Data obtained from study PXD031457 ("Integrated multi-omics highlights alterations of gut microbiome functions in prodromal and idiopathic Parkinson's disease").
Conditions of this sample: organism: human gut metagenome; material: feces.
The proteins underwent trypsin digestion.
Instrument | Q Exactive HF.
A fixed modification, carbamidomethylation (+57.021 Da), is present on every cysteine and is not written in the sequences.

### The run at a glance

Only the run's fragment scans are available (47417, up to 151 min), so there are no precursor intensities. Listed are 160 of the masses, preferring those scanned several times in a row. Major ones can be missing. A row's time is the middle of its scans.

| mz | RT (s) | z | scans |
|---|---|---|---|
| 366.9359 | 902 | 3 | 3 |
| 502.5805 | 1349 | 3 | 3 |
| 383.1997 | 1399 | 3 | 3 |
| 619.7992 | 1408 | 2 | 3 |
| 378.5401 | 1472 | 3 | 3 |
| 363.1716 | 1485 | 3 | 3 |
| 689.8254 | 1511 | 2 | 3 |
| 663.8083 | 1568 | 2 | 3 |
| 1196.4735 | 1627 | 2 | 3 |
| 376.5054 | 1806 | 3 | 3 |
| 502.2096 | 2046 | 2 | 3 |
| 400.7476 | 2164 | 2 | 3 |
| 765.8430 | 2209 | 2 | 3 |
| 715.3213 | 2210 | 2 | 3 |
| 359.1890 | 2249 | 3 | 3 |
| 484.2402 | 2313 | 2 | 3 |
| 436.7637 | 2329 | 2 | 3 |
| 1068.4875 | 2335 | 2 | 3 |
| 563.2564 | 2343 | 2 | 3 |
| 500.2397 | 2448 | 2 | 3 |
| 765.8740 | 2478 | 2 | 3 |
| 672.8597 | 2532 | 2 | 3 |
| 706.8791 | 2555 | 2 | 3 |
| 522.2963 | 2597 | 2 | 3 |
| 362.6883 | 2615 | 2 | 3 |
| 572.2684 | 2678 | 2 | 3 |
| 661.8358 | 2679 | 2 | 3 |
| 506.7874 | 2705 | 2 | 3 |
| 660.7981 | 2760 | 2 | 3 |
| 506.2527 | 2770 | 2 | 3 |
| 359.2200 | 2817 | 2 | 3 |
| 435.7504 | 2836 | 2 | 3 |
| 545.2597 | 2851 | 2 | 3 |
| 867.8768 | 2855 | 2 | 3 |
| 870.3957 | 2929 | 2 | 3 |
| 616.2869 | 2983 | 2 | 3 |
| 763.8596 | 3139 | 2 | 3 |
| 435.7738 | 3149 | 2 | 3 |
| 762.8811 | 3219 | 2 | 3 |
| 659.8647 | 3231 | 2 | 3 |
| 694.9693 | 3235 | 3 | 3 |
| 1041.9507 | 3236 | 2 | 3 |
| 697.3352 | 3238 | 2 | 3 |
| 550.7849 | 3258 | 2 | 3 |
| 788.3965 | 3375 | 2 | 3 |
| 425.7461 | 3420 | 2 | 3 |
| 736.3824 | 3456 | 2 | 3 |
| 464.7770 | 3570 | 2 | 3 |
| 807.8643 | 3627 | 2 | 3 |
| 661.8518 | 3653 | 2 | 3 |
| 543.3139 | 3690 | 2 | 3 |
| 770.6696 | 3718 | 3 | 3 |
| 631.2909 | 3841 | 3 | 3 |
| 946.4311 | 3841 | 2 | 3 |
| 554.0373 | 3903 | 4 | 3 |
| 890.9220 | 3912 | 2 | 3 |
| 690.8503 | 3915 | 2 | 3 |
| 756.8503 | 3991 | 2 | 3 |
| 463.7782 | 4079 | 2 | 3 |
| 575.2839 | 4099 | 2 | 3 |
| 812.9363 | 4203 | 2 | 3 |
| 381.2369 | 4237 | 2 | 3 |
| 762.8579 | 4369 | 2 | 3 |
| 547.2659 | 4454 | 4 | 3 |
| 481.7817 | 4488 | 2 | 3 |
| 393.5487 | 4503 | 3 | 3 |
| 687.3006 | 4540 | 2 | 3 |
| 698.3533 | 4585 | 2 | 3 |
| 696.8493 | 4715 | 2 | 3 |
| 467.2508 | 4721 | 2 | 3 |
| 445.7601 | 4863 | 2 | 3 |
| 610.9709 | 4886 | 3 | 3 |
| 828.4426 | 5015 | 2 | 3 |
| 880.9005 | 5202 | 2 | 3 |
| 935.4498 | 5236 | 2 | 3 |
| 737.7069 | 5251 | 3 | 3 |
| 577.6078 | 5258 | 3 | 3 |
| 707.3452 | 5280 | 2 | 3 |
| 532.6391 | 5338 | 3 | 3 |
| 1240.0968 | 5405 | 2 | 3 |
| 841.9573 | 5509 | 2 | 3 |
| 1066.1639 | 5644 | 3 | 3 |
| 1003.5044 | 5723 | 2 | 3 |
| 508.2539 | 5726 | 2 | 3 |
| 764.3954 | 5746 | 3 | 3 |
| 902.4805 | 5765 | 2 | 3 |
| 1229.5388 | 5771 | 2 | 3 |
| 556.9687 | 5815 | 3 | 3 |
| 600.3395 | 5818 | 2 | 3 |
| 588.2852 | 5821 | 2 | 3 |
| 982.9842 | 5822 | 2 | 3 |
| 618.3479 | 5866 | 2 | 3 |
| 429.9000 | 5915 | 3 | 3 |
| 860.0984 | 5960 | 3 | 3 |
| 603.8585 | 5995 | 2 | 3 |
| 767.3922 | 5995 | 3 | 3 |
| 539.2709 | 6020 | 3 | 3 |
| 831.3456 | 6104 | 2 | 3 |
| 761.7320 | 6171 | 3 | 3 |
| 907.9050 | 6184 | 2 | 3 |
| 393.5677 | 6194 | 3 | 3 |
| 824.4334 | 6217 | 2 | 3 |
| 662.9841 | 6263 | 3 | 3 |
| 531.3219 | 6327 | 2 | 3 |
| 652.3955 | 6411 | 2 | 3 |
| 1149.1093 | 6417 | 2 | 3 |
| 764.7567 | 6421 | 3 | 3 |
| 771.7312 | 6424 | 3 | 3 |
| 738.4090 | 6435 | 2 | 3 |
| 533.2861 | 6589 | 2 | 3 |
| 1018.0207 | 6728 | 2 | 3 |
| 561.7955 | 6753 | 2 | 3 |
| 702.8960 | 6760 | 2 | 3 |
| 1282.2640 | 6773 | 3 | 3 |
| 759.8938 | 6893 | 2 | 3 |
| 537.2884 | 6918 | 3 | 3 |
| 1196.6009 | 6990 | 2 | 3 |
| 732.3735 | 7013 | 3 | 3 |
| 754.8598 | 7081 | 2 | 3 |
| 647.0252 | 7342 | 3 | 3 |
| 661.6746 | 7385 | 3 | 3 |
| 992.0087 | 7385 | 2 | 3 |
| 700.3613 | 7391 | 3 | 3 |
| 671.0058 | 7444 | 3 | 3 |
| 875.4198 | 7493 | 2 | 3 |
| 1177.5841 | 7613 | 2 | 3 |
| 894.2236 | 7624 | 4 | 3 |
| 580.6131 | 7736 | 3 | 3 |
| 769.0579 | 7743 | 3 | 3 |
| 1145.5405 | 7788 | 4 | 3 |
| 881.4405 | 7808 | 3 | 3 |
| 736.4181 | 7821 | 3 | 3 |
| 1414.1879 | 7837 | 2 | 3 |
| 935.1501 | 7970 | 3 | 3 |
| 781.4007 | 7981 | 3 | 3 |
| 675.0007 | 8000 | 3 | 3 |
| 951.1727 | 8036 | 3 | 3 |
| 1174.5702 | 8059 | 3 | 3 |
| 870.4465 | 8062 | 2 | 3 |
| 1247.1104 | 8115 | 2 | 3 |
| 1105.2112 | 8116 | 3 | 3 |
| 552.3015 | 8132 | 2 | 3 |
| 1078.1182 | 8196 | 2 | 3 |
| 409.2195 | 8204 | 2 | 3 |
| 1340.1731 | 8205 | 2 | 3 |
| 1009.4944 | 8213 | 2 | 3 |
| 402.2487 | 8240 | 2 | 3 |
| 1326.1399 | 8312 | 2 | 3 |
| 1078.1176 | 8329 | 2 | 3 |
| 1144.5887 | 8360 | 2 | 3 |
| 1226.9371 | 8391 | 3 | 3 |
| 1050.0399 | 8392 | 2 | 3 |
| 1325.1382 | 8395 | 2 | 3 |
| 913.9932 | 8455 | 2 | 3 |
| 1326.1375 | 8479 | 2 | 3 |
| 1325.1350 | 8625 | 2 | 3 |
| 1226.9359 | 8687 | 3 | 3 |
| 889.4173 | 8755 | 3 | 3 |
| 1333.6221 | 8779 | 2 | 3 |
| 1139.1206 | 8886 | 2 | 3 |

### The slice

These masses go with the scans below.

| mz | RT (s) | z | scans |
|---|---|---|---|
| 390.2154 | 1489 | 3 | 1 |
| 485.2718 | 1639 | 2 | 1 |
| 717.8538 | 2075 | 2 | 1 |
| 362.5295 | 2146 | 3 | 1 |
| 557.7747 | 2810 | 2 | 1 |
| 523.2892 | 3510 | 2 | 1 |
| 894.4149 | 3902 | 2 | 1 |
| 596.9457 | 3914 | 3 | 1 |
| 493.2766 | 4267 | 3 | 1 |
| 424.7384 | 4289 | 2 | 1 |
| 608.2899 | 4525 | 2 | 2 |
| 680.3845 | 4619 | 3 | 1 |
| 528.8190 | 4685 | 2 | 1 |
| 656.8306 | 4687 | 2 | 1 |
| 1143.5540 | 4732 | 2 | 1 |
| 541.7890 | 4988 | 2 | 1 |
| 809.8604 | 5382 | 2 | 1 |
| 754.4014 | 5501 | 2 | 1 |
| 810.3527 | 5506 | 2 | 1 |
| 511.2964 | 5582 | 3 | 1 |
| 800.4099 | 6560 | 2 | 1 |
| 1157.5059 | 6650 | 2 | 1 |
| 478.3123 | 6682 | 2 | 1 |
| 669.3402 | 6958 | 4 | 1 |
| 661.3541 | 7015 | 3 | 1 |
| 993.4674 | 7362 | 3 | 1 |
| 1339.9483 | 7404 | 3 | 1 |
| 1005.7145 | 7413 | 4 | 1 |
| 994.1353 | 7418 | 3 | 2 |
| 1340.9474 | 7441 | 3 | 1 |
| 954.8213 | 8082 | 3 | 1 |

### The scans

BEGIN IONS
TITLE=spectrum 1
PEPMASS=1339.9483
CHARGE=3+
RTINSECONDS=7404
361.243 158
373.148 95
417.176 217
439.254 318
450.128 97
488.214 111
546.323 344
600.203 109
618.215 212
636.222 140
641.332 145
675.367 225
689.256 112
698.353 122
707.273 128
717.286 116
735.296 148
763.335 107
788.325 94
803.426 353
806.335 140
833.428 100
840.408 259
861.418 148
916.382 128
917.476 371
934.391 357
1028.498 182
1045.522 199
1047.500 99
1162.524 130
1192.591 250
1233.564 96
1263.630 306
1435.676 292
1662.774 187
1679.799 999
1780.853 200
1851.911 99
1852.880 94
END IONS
Interpretation: VSSDCSVAQPIIDMAGYWDAATPFGDAFQNGAEGQITK (confidence 0.90)
Peak labels:
- 361.243: y3
- 373.148: int. WDA
- 417.176: int. PFGD
- 439.254: int. PIID
- 450.128: int. SSDC
- 488.214: int. PFGDA
- 546.323: y5
- 618.215: b6-H2O
- 636.222: b6
- 641.332: int. PIIDMA
- 675.367: y6
- 717.286: b7-H2O
- 735.296: b7
- 788.325: b8-H2O
- 803.426: y8
- 806.335: b8
- 840.408: y16++
- 916.382: b9-H2O
- 917.476: y9
- 934.391: b9
- 1028.498: y10-NH3
- 1045.522: y10
- 1192.591: y11
- 1263.630: y12
- 1435.676: y14
- 1662.774: y16-NH3
- 1679.799: y16
- 1780.853: y17

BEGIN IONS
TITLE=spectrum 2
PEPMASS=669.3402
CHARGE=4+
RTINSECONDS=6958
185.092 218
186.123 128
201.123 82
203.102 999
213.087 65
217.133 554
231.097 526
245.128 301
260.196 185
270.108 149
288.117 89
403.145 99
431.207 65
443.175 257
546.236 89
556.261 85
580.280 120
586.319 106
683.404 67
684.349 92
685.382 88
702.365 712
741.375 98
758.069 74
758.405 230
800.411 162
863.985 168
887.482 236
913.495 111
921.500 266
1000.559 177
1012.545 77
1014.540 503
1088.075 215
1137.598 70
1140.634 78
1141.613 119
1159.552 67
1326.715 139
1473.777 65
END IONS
Interpretation: TEGDPFWDTIRDQILGKPSEEIK (confidence 0.99)
Peak labels:
- 185.092: int. PS
- 186.123: int. GK
- 203.102: a2
- 213.087: b2-H2O
- 217.133: int. PF-CO
- 231.097: b2
- 245.128: int. PF
- 260.196: y2
- 270.108: b3-H2O
- 288.117: b3
- 403.145: b4
- 431.207: int. PFW
- 443.175: int. PSEE
- 546.236: int. DPFW
- 556.261: int. PSEEI
- 684.349: y6-H2O
- 702.365: y6
- 758.069: y19+++
- 863.985: y15++
- 887.482: y8
- 921.500: y16++
- 1000.559: y9
- 1014.540: y17++
- 1088.075: y18++

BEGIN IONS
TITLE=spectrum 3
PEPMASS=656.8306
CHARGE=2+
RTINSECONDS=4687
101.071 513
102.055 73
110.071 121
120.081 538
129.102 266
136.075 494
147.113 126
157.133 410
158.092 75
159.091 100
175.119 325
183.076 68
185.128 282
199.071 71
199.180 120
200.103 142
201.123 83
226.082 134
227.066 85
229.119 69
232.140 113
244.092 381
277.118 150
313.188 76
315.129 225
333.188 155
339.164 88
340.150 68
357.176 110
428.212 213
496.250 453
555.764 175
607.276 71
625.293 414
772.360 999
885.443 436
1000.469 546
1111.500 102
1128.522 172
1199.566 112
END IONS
Interpretation: LAQDIFEYTGR (confidence 0.99)
Peak labels:
- 101.071: imm. Q
- 102.055: imm. E
- 120.081: imm. F
- 136.075: imm. Y
- 157.133: a2
- 158.092: y1-NH3
- 175.119: y1
- 185.128: b2
- 200.103: int. AQ
- 201.123: int. DI-CO
- 229.119: int. DI
- 232.140: y2
- 244.092: int. QD
- 277.118: int. FE
- 313.188: b3
- 315.129: int. AQD
- 333.188: y3
- 357.176: int. QDI
- 428.212: b4
- 496.250: y4
- 555.764: y9-H2O++
- 607.276: y5-H2O
- 625.293: y5
- 772.360: y6
- 885.443: y7
- 1000.469: y8
- 1111.500: y9-NH3
- 1128.522: y9
- 1199.566: y10

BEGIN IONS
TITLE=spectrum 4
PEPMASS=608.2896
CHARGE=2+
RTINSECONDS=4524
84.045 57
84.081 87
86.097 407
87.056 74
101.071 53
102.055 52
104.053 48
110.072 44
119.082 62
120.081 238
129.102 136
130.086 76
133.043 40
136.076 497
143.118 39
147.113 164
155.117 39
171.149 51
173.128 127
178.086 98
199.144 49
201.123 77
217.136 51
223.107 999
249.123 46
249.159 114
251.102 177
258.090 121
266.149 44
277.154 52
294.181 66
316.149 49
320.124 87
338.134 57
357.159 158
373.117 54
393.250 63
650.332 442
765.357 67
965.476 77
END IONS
Interpretation: SYSIDPCVFK (confidence 0.99)
Peak labels:
- 84.081: imm. K-NH3
- 86.097: imm. L/I
- 120.081: imm. F
- 129.102: y1-H2O
- 130.086: y1-NH3
- 133.043: imm. C(cam)
- 136.076: imm. Y
- 147.113: y1
- 173.128: int. SI-CO
- 201.123: int. SI
- 223.107: a2
- 251.102: b2
- 258.090: int. PC
- 277.154: y2-NH3
- 294.181: y2
- 316.149: int. SID
- 320.124: b3-H2O
- 338.134: b3
- 357.159: int. PCV
- 373.117: int. DPC
- 393.250: y3
- 650.332: y5
- 765.357: y6
- 965.476: y8

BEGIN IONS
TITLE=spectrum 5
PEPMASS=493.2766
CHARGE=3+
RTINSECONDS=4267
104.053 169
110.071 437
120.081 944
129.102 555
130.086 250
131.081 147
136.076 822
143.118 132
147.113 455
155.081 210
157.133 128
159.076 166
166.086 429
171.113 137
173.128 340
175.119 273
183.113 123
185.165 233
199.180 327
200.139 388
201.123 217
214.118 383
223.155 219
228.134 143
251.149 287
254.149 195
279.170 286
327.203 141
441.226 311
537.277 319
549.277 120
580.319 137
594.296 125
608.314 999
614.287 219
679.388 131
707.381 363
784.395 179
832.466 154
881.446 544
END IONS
Interpretation: not identified

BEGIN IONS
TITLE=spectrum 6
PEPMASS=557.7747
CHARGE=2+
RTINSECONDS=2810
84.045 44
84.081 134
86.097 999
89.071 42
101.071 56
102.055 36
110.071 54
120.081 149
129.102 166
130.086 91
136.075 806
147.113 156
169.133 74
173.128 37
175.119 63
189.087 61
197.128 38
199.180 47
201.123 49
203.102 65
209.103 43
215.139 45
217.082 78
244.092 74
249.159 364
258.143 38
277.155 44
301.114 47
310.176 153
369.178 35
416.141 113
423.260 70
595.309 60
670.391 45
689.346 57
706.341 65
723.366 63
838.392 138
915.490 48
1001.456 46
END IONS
Interpretation: LYDQGDIYK (confidence 0.99)
Peak labels:
- 84.045: imm. Q-NH3
- 84.081: imm. K-NH3
- 86.097: imm. L/I
- 101.071: imm. Q
- 129.102: y1-H2O
- 130.086: y1-NH3
- 136.075: imm. Y
- 147.113: y1
- 244.092: int. DQ
- 249.159: a2
- 277.155: b2
- 301.114: int. DQG
- 310.176: y2
- 416.141: int. DQGD
- 423.260: y3
- 595.309: y5
- 706.341: y6-NH3
- 723.366: y6
- 838.392: y7
- 1001.456: y8

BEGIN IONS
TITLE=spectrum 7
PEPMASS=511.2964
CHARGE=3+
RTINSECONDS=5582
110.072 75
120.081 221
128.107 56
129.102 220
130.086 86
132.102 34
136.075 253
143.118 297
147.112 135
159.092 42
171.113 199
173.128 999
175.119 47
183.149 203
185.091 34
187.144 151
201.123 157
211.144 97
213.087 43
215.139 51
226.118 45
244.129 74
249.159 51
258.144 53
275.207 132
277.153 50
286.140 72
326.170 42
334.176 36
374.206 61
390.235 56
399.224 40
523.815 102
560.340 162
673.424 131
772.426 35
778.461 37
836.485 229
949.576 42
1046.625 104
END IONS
Interpretation: SLGLDPIYLGIDKK (confidence 0.99)
Peak labels:
- 129.102: y1-H2O
- 130.086: y1-NH3
- 136.075: imm. Y
- 143.118: int. LG-CO
- 147.112: y1
- 171.113: int. LG
- 173.128: a2
- 183.149: int. PI-CO
- 185.091: int. DP-CO
- 201.123: b2
- 211.144: int. PI
- 213.087: int. DP
- 244.129: int. DK
- 249.159: int. IY-CO
- 258.144: b3
- 275.207: y2
- 277.153: int. IY
- 286.140: int. GLD
- 326.170: int. LDP
- 334.176: int. YLG
- 374.206: int. PIY
- 390.235: y3
- 399.224: int. LGLD
- 523.815: y9++
- 560.340: y5
- 673.424: y6
- 836.485: y7
- 949.576: y8
- 1046.625: y9

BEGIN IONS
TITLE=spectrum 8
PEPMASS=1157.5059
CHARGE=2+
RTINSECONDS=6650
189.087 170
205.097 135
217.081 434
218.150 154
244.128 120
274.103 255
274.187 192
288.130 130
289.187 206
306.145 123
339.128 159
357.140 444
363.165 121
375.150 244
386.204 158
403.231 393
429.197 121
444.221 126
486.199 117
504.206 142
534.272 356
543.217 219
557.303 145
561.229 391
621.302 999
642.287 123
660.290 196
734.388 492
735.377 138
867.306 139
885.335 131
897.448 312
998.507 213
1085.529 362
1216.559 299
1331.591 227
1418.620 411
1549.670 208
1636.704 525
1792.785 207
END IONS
Interpretation: SEGTFGVSMSDMSTYLSMNAAK (confidence 0.99)
Peak labels:
- 189.087: a2
- 205.097: int. FG
- 217.081: b2
- 218.150: y2
- 244.128: int. GVS
- 274.103: b3
- 289.187: y3
- 306.145: int. GTF
- 357.140: b4-H2O
- 363.165: int. GTFG
- 375.150: b4
- 386.204: y4-NH3
- 403.231: y4
- 504.206: b5-H2O
- 534.272: y5
- 561.229: b6-H2O
- 621.302: y6
- 660.290: b7-H2O
- 734.388: y7
- 897.448: y8
- 998.507: y9
- 1085.529: y10
- 1216.559: y11
- 1331.591: y12
- 1418.620: y13
- 1549.670: y14
- 1636.704: y15
- 1792.785: y17

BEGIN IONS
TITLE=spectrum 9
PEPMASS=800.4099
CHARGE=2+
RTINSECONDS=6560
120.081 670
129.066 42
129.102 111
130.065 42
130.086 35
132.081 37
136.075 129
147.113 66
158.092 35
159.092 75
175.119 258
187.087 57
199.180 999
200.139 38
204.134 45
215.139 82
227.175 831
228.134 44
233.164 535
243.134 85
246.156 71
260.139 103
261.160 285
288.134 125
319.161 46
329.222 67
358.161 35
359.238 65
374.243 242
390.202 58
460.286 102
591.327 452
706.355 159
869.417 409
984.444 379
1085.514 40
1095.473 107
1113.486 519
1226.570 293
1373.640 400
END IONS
Interpretation: IIFLEDYDMTLAR (confidence 0.99)
Peak labels:
- 120.081: imm. F
- 136.075: imm. Y
- 158.092: y1-NH3
- 175.119: y1
- 199.180: a2
- 215.139: int. TL
- 227.175: b2
- 233.164: int. IF-CO
- 243.134: int. LE
- 246.156: y2
- 261.160: int. IF
- 358.161: int. LED
- 359.238: y3
- 374.243: b3
- 390.202: int. FLE
- 460.286: y4
- 591.327: y5
- 706.355: y6
- 869.417: y7
- 984.444: y8
- 1095.473: y9-H2O
- 1113.486: y9
- 1226.570: y10
- 1373.640: y11

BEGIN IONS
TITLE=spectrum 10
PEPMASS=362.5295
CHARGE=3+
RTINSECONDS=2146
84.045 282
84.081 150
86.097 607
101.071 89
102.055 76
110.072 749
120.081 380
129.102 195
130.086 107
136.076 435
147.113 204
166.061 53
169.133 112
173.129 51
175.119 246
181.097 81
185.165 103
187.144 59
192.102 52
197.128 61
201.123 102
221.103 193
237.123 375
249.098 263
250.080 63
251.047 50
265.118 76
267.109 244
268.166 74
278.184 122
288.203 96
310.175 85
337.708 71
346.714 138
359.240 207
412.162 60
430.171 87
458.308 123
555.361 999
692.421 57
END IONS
Interpretation: TYEHPVALR (confidence 0.99)
Peak labels:
- 84.045: imm. E-H2O
- 86.097: imm. L/I
- 102.055: imm. E
- 110.072: imm. H
- 136.076: imm. Y
- 169.133: int. PV-CO
- 175.119: y1
- 197.128: int. PV
- 237.123: a2
- 249.098: int. EH-H2O
- 265.118: b2
- 267.109: int. EH
- 268.166: int. PVA
- 278.184: y5++
- 288.203: y2
- 346.714: y6++
- 359.240: y3
- 412.162: int. YEH-H2O
- 430.171: int. YEH
- 458.308: y4
- 555.361: y5
- 692.421: y6

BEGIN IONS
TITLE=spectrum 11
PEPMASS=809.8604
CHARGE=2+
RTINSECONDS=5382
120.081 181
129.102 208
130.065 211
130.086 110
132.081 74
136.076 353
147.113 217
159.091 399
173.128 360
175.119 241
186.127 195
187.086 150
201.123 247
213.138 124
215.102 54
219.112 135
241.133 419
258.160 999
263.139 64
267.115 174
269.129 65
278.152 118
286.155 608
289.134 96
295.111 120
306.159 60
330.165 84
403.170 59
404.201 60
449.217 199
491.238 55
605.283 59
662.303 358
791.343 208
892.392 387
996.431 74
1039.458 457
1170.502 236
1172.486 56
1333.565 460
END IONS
Interpretation: WVYMFTEGNANMR (confidence 0.99)
Peak labels:
- 120.081: imm. F
- 136.076: imm. Y
- 159.091: imm. W
- 175.119: y1
- 258.160: a2
- 263.139: int. VY
- 267.115: int. YM-CO
- 286.155: b2
- 289.134: y2-NH3
- 295.111: int. YM
- 306.159: y2
- 449.217: b3
- 491.238: y4
- 605.283: y5
- 662.303: y6
- 791.343: y7
- 892.392: y8
- 996.431: b8-H2O
- 1039.458: y9
- 1170.502: y10
- 1333.565: y11

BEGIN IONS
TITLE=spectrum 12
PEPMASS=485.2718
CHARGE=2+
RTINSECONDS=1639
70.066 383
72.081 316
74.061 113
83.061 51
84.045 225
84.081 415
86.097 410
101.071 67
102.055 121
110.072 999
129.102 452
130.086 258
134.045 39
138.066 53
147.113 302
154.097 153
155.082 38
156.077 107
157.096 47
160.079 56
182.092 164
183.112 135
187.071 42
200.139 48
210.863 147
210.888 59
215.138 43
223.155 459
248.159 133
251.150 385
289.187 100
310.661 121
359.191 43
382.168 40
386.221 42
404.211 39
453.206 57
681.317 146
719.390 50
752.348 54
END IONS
Interpretation: HLTLEQTK (confidence 0.85) or anything else (confidence 0.15)
Peak labels:
- 74.061: imm. T
- 84.045: imm. E-H2O
- 84.081: imm. K-NH3
- 86.097: imm. L/I
- 101.071: imm. Q
- 102.055: imm. E
- 110.072: imm. H
- 129.102: y1-H2O
- 130.086: y1-NH3
- 147.113: y1
- 215.138: int. LT
- 223.155: a2
- 248.159: y2
- 251.150: b2
- 359.191: y3-NH3
- 719.390: y6

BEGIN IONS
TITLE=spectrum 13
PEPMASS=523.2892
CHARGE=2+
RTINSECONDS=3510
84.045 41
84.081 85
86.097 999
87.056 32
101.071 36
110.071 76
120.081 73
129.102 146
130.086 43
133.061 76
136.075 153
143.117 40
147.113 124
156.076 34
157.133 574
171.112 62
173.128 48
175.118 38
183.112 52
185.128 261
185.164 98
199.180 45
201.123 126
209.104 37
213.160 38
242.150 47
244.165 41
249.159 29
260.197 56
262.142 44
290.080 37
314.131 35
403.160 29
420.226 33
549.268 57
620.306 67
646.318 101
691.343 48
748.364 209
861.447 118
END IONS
Interpretation: AILGAACELK (confidence 0.99)
Peak labels:
- 84.045: imm. E-H2O
- 84.081: imm. K-NH3
- 86.097: imm. L/I
- 129.102: y1-H2O
- 130.086: y1-NH3
- 143.117: int. LG-CO
- 147.113: y1
- 157.133: a2
- 171.112: int. LG
- 185.128: b2
- 242.150: int. LGA
- 260.197: y2
- 290.080: int. CE
- 549.268: y4
- 620.306: y5
- 691.343: y6
- 748.364: y7
- 861.447: y8

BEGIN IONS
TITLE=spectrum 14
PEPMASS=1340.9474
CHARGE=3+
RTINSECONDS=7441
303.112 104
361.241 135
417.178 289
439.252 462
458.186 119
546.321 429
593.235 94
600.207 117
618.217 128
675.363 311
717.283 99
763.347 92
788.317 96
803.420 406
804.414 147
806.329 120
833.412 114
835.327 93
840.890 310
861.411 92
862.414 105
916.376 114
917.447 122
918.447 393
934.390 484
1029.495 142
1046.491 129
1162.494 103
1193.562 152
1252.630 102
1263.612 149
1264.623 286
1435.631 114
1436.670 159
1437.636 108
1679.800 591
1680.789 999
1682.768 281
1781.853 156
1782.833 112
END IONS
Interpretation: VSSDCSVAQPIIDMAGYWDAATPFGDAFQN(deam)GAEGQITK with an M+2 precursor (confidence 0.90)
Peak labels:
- 361.241: y3
- 439.252: int. PIID
- 546.321: y5
- 618.217: b6-H2O
- 675.363: y6
- 717.283: b7-H2O
- 788.317: b8-H2O
- 803.420: y8
- 806.329: b8
- 840.890: y16++
- 916.376: b9-H2O
- 918.447: y9
- 934.390: b9
- 1029.495: y10-NH3
- 1046.491: y10
- 1193.562: y11
- 1264.623: y12
- 1436.670: y14
- 1680.789: y16
- 1781.853: y17

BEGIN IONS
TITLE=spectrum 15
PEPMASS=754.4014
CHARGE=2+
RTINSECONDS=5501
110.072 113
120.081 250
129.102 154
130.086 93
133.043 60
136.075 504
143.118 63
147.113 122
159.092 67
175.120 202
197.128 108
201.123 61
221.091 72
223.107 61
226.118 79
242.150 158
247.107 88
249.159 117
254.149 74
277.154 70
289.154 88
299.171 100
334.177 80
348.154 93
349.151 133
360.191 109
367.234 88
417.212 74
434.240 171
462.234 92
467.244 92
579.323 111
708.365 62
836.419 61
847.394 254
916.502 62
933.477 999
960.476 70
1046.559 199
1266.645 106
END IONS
Interpretation: AGIGYLPQEASVFR (confidence 0.99)
Peak labels:
- 120.081: imm. F
- 136.075: imm. Y
- 175.120: y1
- 221.091: int. GY
- 226.118: int. PQ
- 242.150: b3
- 249.159: int. YL-CO
- 277.154: int. YL
- 299.171: b4
- 334.177: int. IGY
- 434.240: a5
- 462.234: b5
- 467.244: y8++
- 579.323: y5
- 708.365: y6
- 836.419: y7
- 933.477: y8
- 1046.559: y9
- 1266.645: y11

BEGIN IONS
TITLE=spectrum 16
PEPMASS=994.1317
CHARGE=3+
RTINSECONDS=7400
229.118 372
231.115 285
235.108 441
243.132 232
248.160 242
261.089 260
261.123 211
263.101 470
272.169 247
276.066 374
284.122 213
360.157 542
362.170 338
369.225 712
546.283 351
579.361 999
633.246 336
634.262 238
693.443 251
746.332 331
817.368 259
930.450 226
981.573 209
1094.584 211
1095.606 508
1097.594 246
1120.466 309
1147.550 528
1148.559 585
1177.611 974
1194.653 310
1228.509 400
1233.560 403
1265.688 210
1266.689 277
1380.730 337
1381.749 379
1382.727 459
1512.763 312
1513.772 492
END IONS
Interpretation: DCVDFGFSSVMIDGSALPYEENIALTK with an M+2 precursor (confidence 0.60) or anything else (confidence 0.40)
Peak labels:
- 248.160: y2
- 276.066: b2
- 1177.611: y10

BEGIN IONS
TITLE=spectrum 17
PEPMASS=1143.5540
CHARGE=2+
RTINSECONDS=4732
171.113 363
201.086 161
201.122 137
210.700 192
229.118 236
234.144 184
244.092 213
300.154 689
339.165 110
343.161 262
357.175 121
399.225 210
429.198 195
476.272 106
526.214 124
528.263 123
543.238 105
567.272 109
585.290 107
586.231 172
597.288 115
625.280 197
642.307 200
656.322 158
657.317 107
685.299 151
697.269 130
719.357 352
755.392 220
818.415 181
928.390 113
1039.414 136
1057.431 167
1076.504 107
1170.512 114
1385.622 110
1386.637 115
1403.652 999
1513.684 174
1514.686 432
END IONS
Interpretation: VAEVENIQPTEEEVNEEISK (confidence 0.99)
Peak labels:
- 171.113: b2
- 201.086: int. AE
- 201.122: int. IS
- 229.118: int. EV
- 234.144: y2
- 244.092: int. EN
- 300.154: b3
- 339.165: int. ENI-H2O
- 343.161: int. VEN
- 357.175: int. ENI
- 399.225: b4
- 429.198: int. AEVE
- 476.272: y4
- 528.263: b5
- 586.231: int. PTEEE
- 625.280: b6-NH3
- 642.307: b6
- 685.299: int. PTEEEV
- 719.357: y6
- 755.392: b7
- 818.415: y7
- 1076.504: y9
- 1385.622: y12-H2O
- 1386.637: y12-NH3
- 1403.652: y12
- 1513.684: y13-H2O
- 1514.686: y13-NH3

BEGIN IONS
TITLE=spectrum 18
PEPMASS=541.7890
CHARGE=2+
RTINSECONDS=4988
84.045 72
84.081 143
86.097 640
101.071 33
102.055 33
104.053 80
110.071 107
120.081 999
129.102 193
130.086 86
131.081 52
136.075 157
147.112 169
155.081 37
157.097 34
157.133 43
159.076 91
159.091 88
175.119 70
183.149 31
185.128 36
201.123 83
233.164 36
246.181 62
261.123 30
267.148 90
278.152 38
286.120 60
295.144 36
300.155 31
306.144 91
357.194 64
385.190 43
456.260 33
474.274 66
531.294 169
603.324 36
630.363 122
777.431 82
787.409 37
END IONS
Interpretation: TGFFVGPMVK (confidence 0.99)
Peak labels:
- 84.081: imm. K-NH3
- 104.053: imm. M
- 120.081: imm. F
- 129.102: y1-H2O
- 130.086: y1-NH3
- 131.081: a2
- 147.112: y1
- 155.081: int. GP
- 157.097: int. VG
- 159.076: b2
- 246.181: y2
- 267.148: int. FF-CO
- 278.152: a3
- 286.120: int. GPM
- 295.144: int. FF
- 306.144: b3
- 385.190: int. VGPM
- 456.260: y4-H2O
- 474.274: y4
- 531.294: y5
- 630.363: y6
- 777.431: y7

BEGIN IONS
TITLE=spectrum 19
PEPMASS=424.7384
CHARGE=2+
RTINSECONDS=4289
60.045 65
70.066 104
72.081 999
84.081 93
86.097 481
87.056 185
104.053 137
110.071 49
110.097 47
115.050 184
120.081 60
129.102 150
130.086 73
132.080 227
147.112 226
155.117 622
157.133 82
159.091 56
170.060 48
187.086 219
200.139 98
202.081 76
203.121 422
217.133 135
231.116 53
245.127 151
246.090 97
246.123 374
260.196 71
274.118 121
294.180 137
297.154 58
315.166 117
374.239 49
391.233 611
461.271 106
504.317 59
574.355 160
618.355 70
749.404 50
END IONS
Interpretation: VMNLPFK (confidence 0.99)
Peak labels:
- 70.066: imm. P
- 72.081: imm. V
- 84.081: imm. K-NH3
- 86.097: imm. L/I
- 87.056: imm. N
- 104.053: imm. M
- 120.081: imm. F
- 129.102: y1-H2O
- 130.086: y1-NH3
- 147.112: y1
- 203.121: a2
- 217.133: int. PF-CO
- 231.116: b2
- 245.127: int. PF
- 246.090: int. MN
- 294.180: y2
- 391.233: y3
- 504.317: y4
- 618.355: y5
- 749.404: y6

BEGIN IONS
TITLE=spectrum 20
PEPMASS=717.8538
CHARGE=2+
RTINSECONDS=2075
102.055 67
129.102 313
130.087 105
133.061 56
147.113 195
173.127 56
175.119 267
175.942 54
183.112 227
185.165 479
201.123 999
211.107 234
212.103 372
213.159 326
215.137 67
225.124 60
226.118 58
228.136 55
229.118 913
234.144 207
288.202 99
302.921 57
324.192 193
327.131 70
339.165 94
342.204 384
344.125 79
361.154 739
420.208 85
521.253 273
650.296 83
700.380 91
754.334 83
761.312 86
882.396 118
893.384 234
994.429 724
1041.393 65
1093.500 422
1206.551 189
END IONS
Interpretation: EVIVTDQETGESK (confidence 0.99)
Peak labels:
- 102.055: a1
- 129.102: y1-H2O
- 130.087: y1-NH3
- 147.113: y1
- 185.165: int. VI-CO
- 201.123: a2
- 211.107: b2-H2O
- 213.159: int. VI
- 229.118: b2
- 234.144: y2
- 324.192: b3-H2O
- 342.204: b3
- 420.208: y4
- 521.253: y5
- 650.296: y6
- 893.384: y8
- 994.429: y9
- 1093.500: y10

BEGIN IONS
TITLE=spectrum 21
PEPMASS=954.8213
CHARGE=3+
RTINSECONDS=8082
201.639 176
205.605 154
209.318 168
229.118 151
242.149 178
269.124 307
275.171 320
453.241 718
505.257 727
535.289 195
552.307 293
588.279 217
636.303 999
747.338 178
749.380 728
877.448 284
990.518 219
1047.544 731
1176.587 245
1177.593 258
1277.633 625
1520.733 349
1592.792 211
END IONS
Interpretation: GQTATFPLNQVIAGWTEGLQLMTEGAK with an M+1 precursor (confidence 0.85) or anything else (confidence 0.15)
Peak labels:
- 242.149: int. LQ
- 269.124: b3-H2O
- 275.171: y3
- 453.241: int. PLNQ
- 505.257: y5
- 552.307: int. PLNQV
- 588.279: b6-H2O
- 636.303: y6
- 749.380: y7
- 877.448: y8
- 990.518: y9
- 1047.544: y10
- 1176.587: y11
- 1177.593: y11 13C
- 1277.633: y12
- 1520.733: y14

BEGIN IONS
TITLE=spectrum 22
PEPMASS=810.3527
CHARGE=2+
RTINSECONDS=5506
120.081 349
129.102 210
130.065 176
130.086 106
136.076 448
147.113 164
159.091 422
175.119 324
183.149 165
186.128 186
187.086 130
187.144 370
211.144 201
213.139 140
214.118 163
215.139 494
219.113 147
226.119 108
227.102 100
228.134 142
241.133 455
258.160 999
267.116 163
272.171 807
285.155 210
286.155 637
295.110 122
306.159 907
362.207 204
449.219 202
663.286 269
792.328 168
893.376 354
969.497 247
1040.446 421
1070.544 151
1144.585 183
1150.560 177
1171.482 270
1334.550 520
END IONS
Relative to scan 11, the neutral mass is about 0.98 Da heavier. Shared peaks include scan 11's b2, b3, y1 and y2. Shifted by that mass: scan 11's y6 to 663.286, y7 to 792.328, y8 to 893.376, y9 to 1040.446, y10 to 1171.482.
Interpretation: WVYMFTEGNAN(deam)MR (confidence 0.95) or WVYMFTEGN(deam)ANMR (confidence 0.05)
Peak labels for the leading candidate:
- 120.081: imm. F
- 136.076: imm. Y
- 159.091: imm. W
- 175.119: y1
- 258.160: a2
- 267.116: int. YM-CO
- 286.155: b2
- 295.110: int. YM
- 306.159: y2
- 449.219: b3
- 663.286: y6
- 792.328: y7
- 893.376: y8
- 1040.446: y9
- 1171.482: y10
- 1334.550: y11

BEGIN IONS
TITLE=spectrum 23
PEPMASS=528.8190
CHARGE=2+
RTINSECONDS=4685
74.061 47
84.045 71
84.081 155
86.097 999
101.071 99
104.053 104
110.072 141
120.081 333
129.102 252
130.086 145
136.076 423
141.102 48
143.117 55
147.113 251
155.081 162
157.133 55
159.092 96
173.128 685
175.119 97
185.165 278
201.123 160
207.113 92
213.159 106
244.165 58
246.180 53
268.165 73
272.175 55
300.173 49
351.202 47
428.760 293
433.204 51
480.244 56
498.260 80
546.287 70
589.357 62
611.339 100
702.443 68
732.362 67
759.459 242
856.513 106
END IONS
Interpretation: TVPGLTELVK (confidence 0.99)
Peak labels:
- 74.061: a1
- 84.045: imm. E-H2O
- 84.081: imm. K-NH3
- 86.097: imm. L/I
- 129.102: y1-H2O
- 130.086: y1-NH3
- 147.113: y1
- 155.081: int. PG
- 173.128: a2
- 185.165: int. LV-CO
- 201.123: b2
- 213.159: int. LV
- 246.180: y2
- 268.165: int. PGL
- 428.760: y8++
- 589.357: y5
- 611.339: int. PGLTEL
- 702.443: y6
- 759.459: y7
- 856.513: y8

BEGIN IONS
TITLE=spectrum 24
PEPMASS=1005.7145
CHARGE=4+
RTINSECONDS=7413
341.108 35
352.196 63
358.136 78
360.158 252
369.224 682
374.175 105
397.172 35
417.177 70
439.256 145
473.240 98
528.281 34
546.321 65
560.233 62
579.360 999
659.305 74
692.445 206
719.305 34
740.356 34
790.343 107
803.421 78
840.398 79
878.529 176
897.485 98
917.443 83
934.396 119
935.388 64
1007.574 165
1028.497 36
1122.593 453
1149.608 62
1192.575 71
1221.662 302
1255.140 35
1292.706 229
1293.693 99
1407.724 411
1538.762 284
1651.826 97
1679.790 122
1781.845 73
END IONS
Interpretation: VSSDCSVAQPIIDMAGYWDAATPFGDAFQNGAEGQITK with an M+2 precursor (confidence 0.60) or anything else (confidence 0.40)
Peak labels:
- 546.321: y5
- 803.421: y8
- 840.398: y16++
- 917.443: y18-H2O++
- 1028.497: y10-NH3
- 1679.790: y16

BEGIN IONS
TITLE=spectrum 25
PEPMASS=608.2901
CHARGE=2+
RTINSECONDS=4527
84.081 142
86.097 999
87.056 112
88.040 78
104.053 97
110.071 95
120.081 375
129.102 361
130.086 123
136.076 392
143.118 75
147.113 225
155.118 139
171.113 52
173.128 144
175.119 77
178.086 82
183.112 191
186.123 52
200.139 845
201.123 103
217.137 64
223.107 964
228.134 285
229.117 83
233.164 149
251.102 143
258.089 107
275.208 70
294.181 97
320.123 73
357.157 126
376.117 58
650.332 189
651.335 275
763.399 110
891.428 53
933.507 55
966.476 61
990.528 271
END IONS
The same precursor as scan 4 and at about the same time. Recurring here: scan 4's b2, y1, y2 and y5.
Interpretation: SYSIDPCVFK (confidence 0.90)
Peak labels:
- 84.081: imm. K-NH3
- 86.097: imm. L/I
- 88.040: imm. D
- 120.081: imm. F
- 129.102: y1-H2O
- 130.086: y1-NH3
- 136.076: imm. Y
- 147.113: y1
- 173.128: int. SI-CO
- 183.112: int. SI-H2O
- 201.123: int. SI
- 223.107: a2
- 229.117: int. ID
- 251.102: b2
- 258.089: int. PC
- 294.181: y2
- 320.123: b3-H2O
- 357.157: int. PCV
- 650.332: y5

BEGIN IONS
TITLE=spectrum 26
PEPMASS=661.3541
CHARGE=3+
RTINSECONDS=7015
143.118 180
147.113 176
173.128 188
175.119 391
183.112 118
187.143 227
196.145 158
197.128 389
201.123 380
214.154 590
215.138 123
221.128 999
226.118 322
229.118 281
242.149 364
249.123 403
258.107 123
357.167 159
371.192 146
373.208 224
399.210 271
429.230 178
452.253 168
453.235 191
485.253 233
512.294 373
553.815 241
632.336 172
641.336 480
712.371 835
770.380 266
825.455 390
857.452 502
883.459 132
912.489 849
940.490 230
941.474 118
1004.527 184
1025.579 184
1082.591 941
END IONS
Interpretation: TFIQEVLFFPQMKPEK (confidence 0.90)
Peak labels:
- 147.113: y1
- 221.128: a2
- 242.149: y4-H2O++
- 249.123: b2
- 371.192: int. IQE
- 373.208: y3
- 429.230: y7++
- 485.253: int. PQMK
- 632.336: y5
- 857.452: y7
- 1004.527: y8

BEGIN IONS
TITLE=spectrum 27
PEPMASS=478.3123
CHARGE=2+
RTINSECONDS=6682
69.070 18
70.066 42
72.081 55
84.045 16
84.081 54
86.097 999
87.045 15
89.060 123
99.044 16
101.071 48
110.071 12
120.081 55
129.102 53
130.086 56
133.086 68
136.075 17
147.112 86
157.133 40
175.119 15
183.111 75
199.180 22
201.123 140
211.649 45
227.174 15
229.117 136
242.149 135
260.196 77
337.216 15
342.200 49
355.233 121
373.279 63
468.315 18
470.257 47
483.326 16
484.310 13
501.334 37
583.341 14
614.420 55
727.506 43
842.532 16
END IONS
Interpretation: EVLIQLLK (confidence 0.95)
Peak labels:
- 72.081: imm. V
- 84.045: imm. E-H2O
- 84.081: imm. K-NH3
- 86.097: imm. L/I
- 101.071: imm. Q
- 129.102: y1-H2O
- 130.086: y1-NH3
- 147.112: y1
- 199.180: int. LI-CO
- 201.123: a2
- 227.174: int. LI
- 229.117: b2
- 242.149: int. IQ
- 260.196: y2
- 342.200: b3
- 355.233: int. LIQ
- 373.279: y3
- 468.315: int. LIQL
- 483.326: y4-H2O
- 484.310: y4-NH3
- 501.334: y4
- 583.341: b5
- 614.420: y5
- 727.506: y6

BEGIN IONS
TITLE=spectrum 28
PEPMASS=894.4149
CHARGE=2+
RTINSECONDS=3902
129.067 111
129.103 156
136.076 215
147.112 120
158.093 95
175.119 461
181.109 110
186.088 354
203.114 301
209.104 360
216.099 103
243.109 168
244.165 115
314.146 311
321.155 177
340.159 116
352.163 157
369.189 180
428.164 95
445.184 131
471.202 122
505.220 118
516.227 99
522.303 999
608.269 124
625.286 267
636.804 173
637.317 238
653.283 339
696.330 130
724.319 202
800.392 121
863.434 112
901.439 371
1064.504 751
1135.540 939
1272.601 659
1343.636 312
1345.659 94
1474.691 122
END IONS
Interpretation: AGGQMAHAYTYDALYR (confidence 0.99)
Peak labels:
- 129.067: b2
- 136.076: imm. Y
- 158.093: a3
- 175.119: y1
- 181.109: int. AH-CO
- 186.088: b3
- 209.104: int. AH
- 243.109: int. GGQ
- 314.146: b4
- 321.155: y2-NH3
- 428.164: b5-NH3
- 445.184: b5
- 516.227: b6
- 522.303: y4
- 625.286: a7
- 636.804: y10++
- 653.283: b7
- 724.319: b8
- 800.392: y6
- 901.439: y7
- 1064.504: y8
- 1135.540: y9
- 1272.601: y10
- 1343.636: y11
- 1474.691: y12

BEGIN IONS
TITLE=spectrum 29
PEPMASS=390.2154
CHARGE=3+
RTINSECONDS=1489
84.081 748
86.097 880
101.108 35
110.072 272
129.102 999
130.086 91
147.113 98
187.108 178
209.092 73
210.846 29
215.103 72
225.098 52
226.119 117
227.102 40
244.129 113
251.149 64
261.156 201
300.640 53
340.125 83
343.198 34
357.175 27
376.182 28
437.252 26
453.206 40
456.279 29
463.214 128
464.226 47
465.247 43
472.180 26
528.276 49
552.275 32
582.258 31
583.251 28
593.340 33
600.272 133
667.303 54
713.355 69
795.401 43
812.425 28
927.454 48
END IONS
Interpretation: IKDVLHSDNK (confidence 0.99)
Peak labels:
- 84.081: imm. K-NH3
- 86.097: imm. L/I
- 101.108: imm. K
- 110.072: imm. H
- 129.102: y1-H2O
- 130.086: y1-NH3
- 147.113: y1
- 187.108: int. DV-CO
- 215.103: int. DV
- 225.098: int. HS
- 244.129: y2-NH3
- 251.149: int. LH
- 261.156: y2
- 300.640: y5++
- 340.125: int. HSD
- 343.198: int. KDV
- 376.182: y3
- 437.252: int. VLHS
- 453.206: int. LHSD
- 456.279: b4
- 463.214: y4
- 464.226: y8++
- 465.247: int. DVLH
- 528.276: y9++
- 582.258: y5-H2O
- 583.251: y5-NH3
- 600.272: y5
- 713.355: y6
- 795.401: y7-NH3
- 812.425: y7
- 927.454: y8

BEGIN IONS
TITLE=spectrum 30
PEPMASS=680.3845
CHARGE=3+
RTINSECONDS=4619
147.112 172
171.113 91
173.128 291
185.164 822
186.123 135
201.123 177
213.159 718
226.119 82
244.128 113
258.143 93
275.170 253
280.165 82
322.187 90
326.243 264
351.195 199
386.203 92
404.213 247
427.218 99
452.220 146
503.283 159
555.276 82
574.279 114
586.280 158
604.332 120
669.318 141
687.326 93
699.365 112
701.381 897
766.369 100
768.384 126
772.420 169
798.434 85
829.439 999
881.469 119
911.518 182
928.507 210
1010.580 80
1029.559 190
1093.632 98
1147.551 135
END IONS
Interpretation: VLLVDKDGAVTVGAPTVEGAK (confidence 0.99)
Peak labels:
- 147.112: y1
- 171.113: int. AV
- 185.164: a2
- 201.123: y2-NH3
- 213.159: b2
- 226.119: int. GAP
- 244.128: int. DK
- 258.143: y3-NH3
- 275.170: y3
- 326.243: b3
- 351.195: y7++
- 386.203: y4-H2O
- 404.213: y4
- 427.218: int. PTVE
- 503.283: y5
- 555.276: int. PTVEGA
- 604.332: y6
- 701.381: y7
- 772.420: y8
- 829.439: y9
- 911.518: b9
- 928.507: y10
- 1010.580: b10
- 1029.559: y11
- 1093.632: b11-H2O

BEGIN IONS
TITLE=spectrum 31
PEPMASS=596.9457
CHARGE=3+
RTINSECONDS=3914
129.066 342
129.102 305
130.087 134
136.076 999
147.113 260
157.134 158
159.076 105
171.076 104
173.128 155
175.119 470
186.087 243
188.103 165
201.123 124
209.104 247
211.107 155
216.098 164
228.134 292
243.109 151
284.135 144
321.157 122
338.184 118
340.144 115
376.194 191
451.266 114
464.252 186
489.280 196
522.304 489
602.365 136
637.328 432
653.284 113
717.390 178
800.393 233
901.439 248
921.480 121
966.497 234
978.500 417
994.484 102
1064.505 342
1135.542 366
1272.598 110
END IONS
Interpretation: AGGQMAHAYTYDALYR with an M+1 precursor (confidence 0.99)
Peak labels:
- 129.066: b2
- 136.076: imm. Y
- 175.119: y1
- 186.087: b3
- 209.104: int. AH
- 243.109: int. GGQ
- 321.157: y2-NH3
- 338.184: y2
- 340.144: int. MAH
- 451.266: y3
- 522.304: y4
- 637.328: y5
- 653.284: b7
- 800.393: y6
- 901.439: y7
- 1064.505: y8
- 1135.542: y9
- 1272.598: y10

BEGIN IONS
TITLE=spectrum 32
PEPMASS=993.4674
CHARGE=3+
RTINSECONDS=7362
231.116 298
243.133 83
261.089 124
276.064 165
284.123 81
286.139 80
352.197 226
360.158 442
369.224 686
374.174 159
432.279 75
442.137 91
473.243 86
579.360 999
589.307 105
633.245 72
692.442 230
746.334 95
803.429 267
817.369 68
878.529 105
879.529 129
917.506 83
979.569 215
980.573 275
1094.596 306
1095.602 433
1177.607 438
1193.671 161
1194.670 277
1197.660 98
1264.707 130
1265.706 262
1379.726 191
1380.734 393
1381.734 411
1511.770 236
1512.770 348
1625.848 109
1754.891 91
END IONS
Interpretation: DCVDFGFSSVMIDGSALPYEENIALTK (confidence 0.60) or anything else (confidence 0.40)
Peak labels:
- 276.064: b2
- 432.279: y4
- 589.307: y10++
- 1177.607: y10
Another precursor seems to contribute: VMELMDAVDTWIPLPPR (2+), giving b2 231.116, b3 360.158, y3 369.224, b4 473.243, y5 579.360, y6 692.442, y8 979.569, y9 1094.596, y10 1193.671, y11 1264.707, y12 1379.726

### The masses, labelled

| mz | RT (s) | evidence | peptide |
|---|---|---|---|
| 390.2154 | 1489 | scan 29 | IKDVLHSDNK |
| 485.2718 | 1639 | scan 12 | HLTLEQTK |
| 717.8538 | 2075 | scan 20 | EVIVTDQETGESK |
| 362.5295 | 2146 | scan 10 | TYEHPVALR |
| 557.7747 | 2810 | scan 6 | LYDQGDIYK |
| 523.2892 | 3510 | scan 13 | AILGAACELK |
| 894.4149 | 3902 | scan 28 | AGGQMAHAYTYDALYR |
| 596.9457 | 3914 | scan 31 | AGGQMAHAYTYDALYR with an M+1 precursor |
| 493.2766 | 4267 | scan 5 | unknown |
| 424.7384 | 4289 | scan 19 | VMNLPFK |
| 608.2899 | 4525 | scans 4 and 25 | SYSIDPCVFK |
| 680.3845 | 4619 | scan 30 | VLLVDKDGAVTVGAPTVEGAK |
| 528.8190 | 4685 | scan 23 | TVPGLTELVK |
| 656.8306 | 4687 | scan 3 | LAQDIFEYTGR |
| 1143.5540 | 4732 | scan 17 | VAEVENIQPTEEEVNEEISK |
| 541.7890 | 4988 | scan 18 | TGFFVGPMVK |
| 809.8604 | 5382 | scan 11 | WVYMFTEGNANMR |
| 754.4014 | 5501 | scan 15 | AGIGYLPQEASVFR |
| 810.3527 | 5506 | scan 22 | WVYMFTEGNAN(deam)MR (site uncertain) |
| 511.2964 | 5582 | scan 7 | SLGLDPIYLGIDKK |
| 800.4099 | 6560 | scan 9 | IIFLEDYDMTLAR |
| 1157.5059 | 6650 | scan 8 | SEGTFGVSMSDMSTYLSMNAAK |
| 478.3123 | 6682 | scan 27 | EVLIQLLK |
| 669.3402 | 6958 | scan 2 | TEGDPFWDTIRDQILGKPSEEIK |
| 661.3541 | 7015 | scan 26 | TFIQEVLFFPQMKPEK |
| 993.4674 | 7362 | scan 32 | DCVDFGFSSVMIDGSALPYEENIALTK (uncertain) |
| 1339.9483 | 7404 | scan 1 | VSSDCSVAQPIIDMAGYWDAATPFGDAFQNGAEGQITK |
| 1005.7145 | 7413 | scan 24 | VSSDCSVAQPIIDMAGYWDAATPFGDAFQNGAEGQITK with an M+2 precursor (uncertain) |
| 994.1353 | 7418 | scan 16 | DCVDFGFSSVMIDGSALPYEENIALTK with an M+2 precursor (uncertain) |
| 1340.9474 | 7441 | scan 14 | VSSDCSVAQPIIDMAGYWDAATPFGDAFQN(deam)GAEGQITK with an M+2 precursor |
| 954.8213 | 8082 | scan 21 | GQTATFPLNQVIAGWTEGLQLMTEGAK with an M+1 precursor |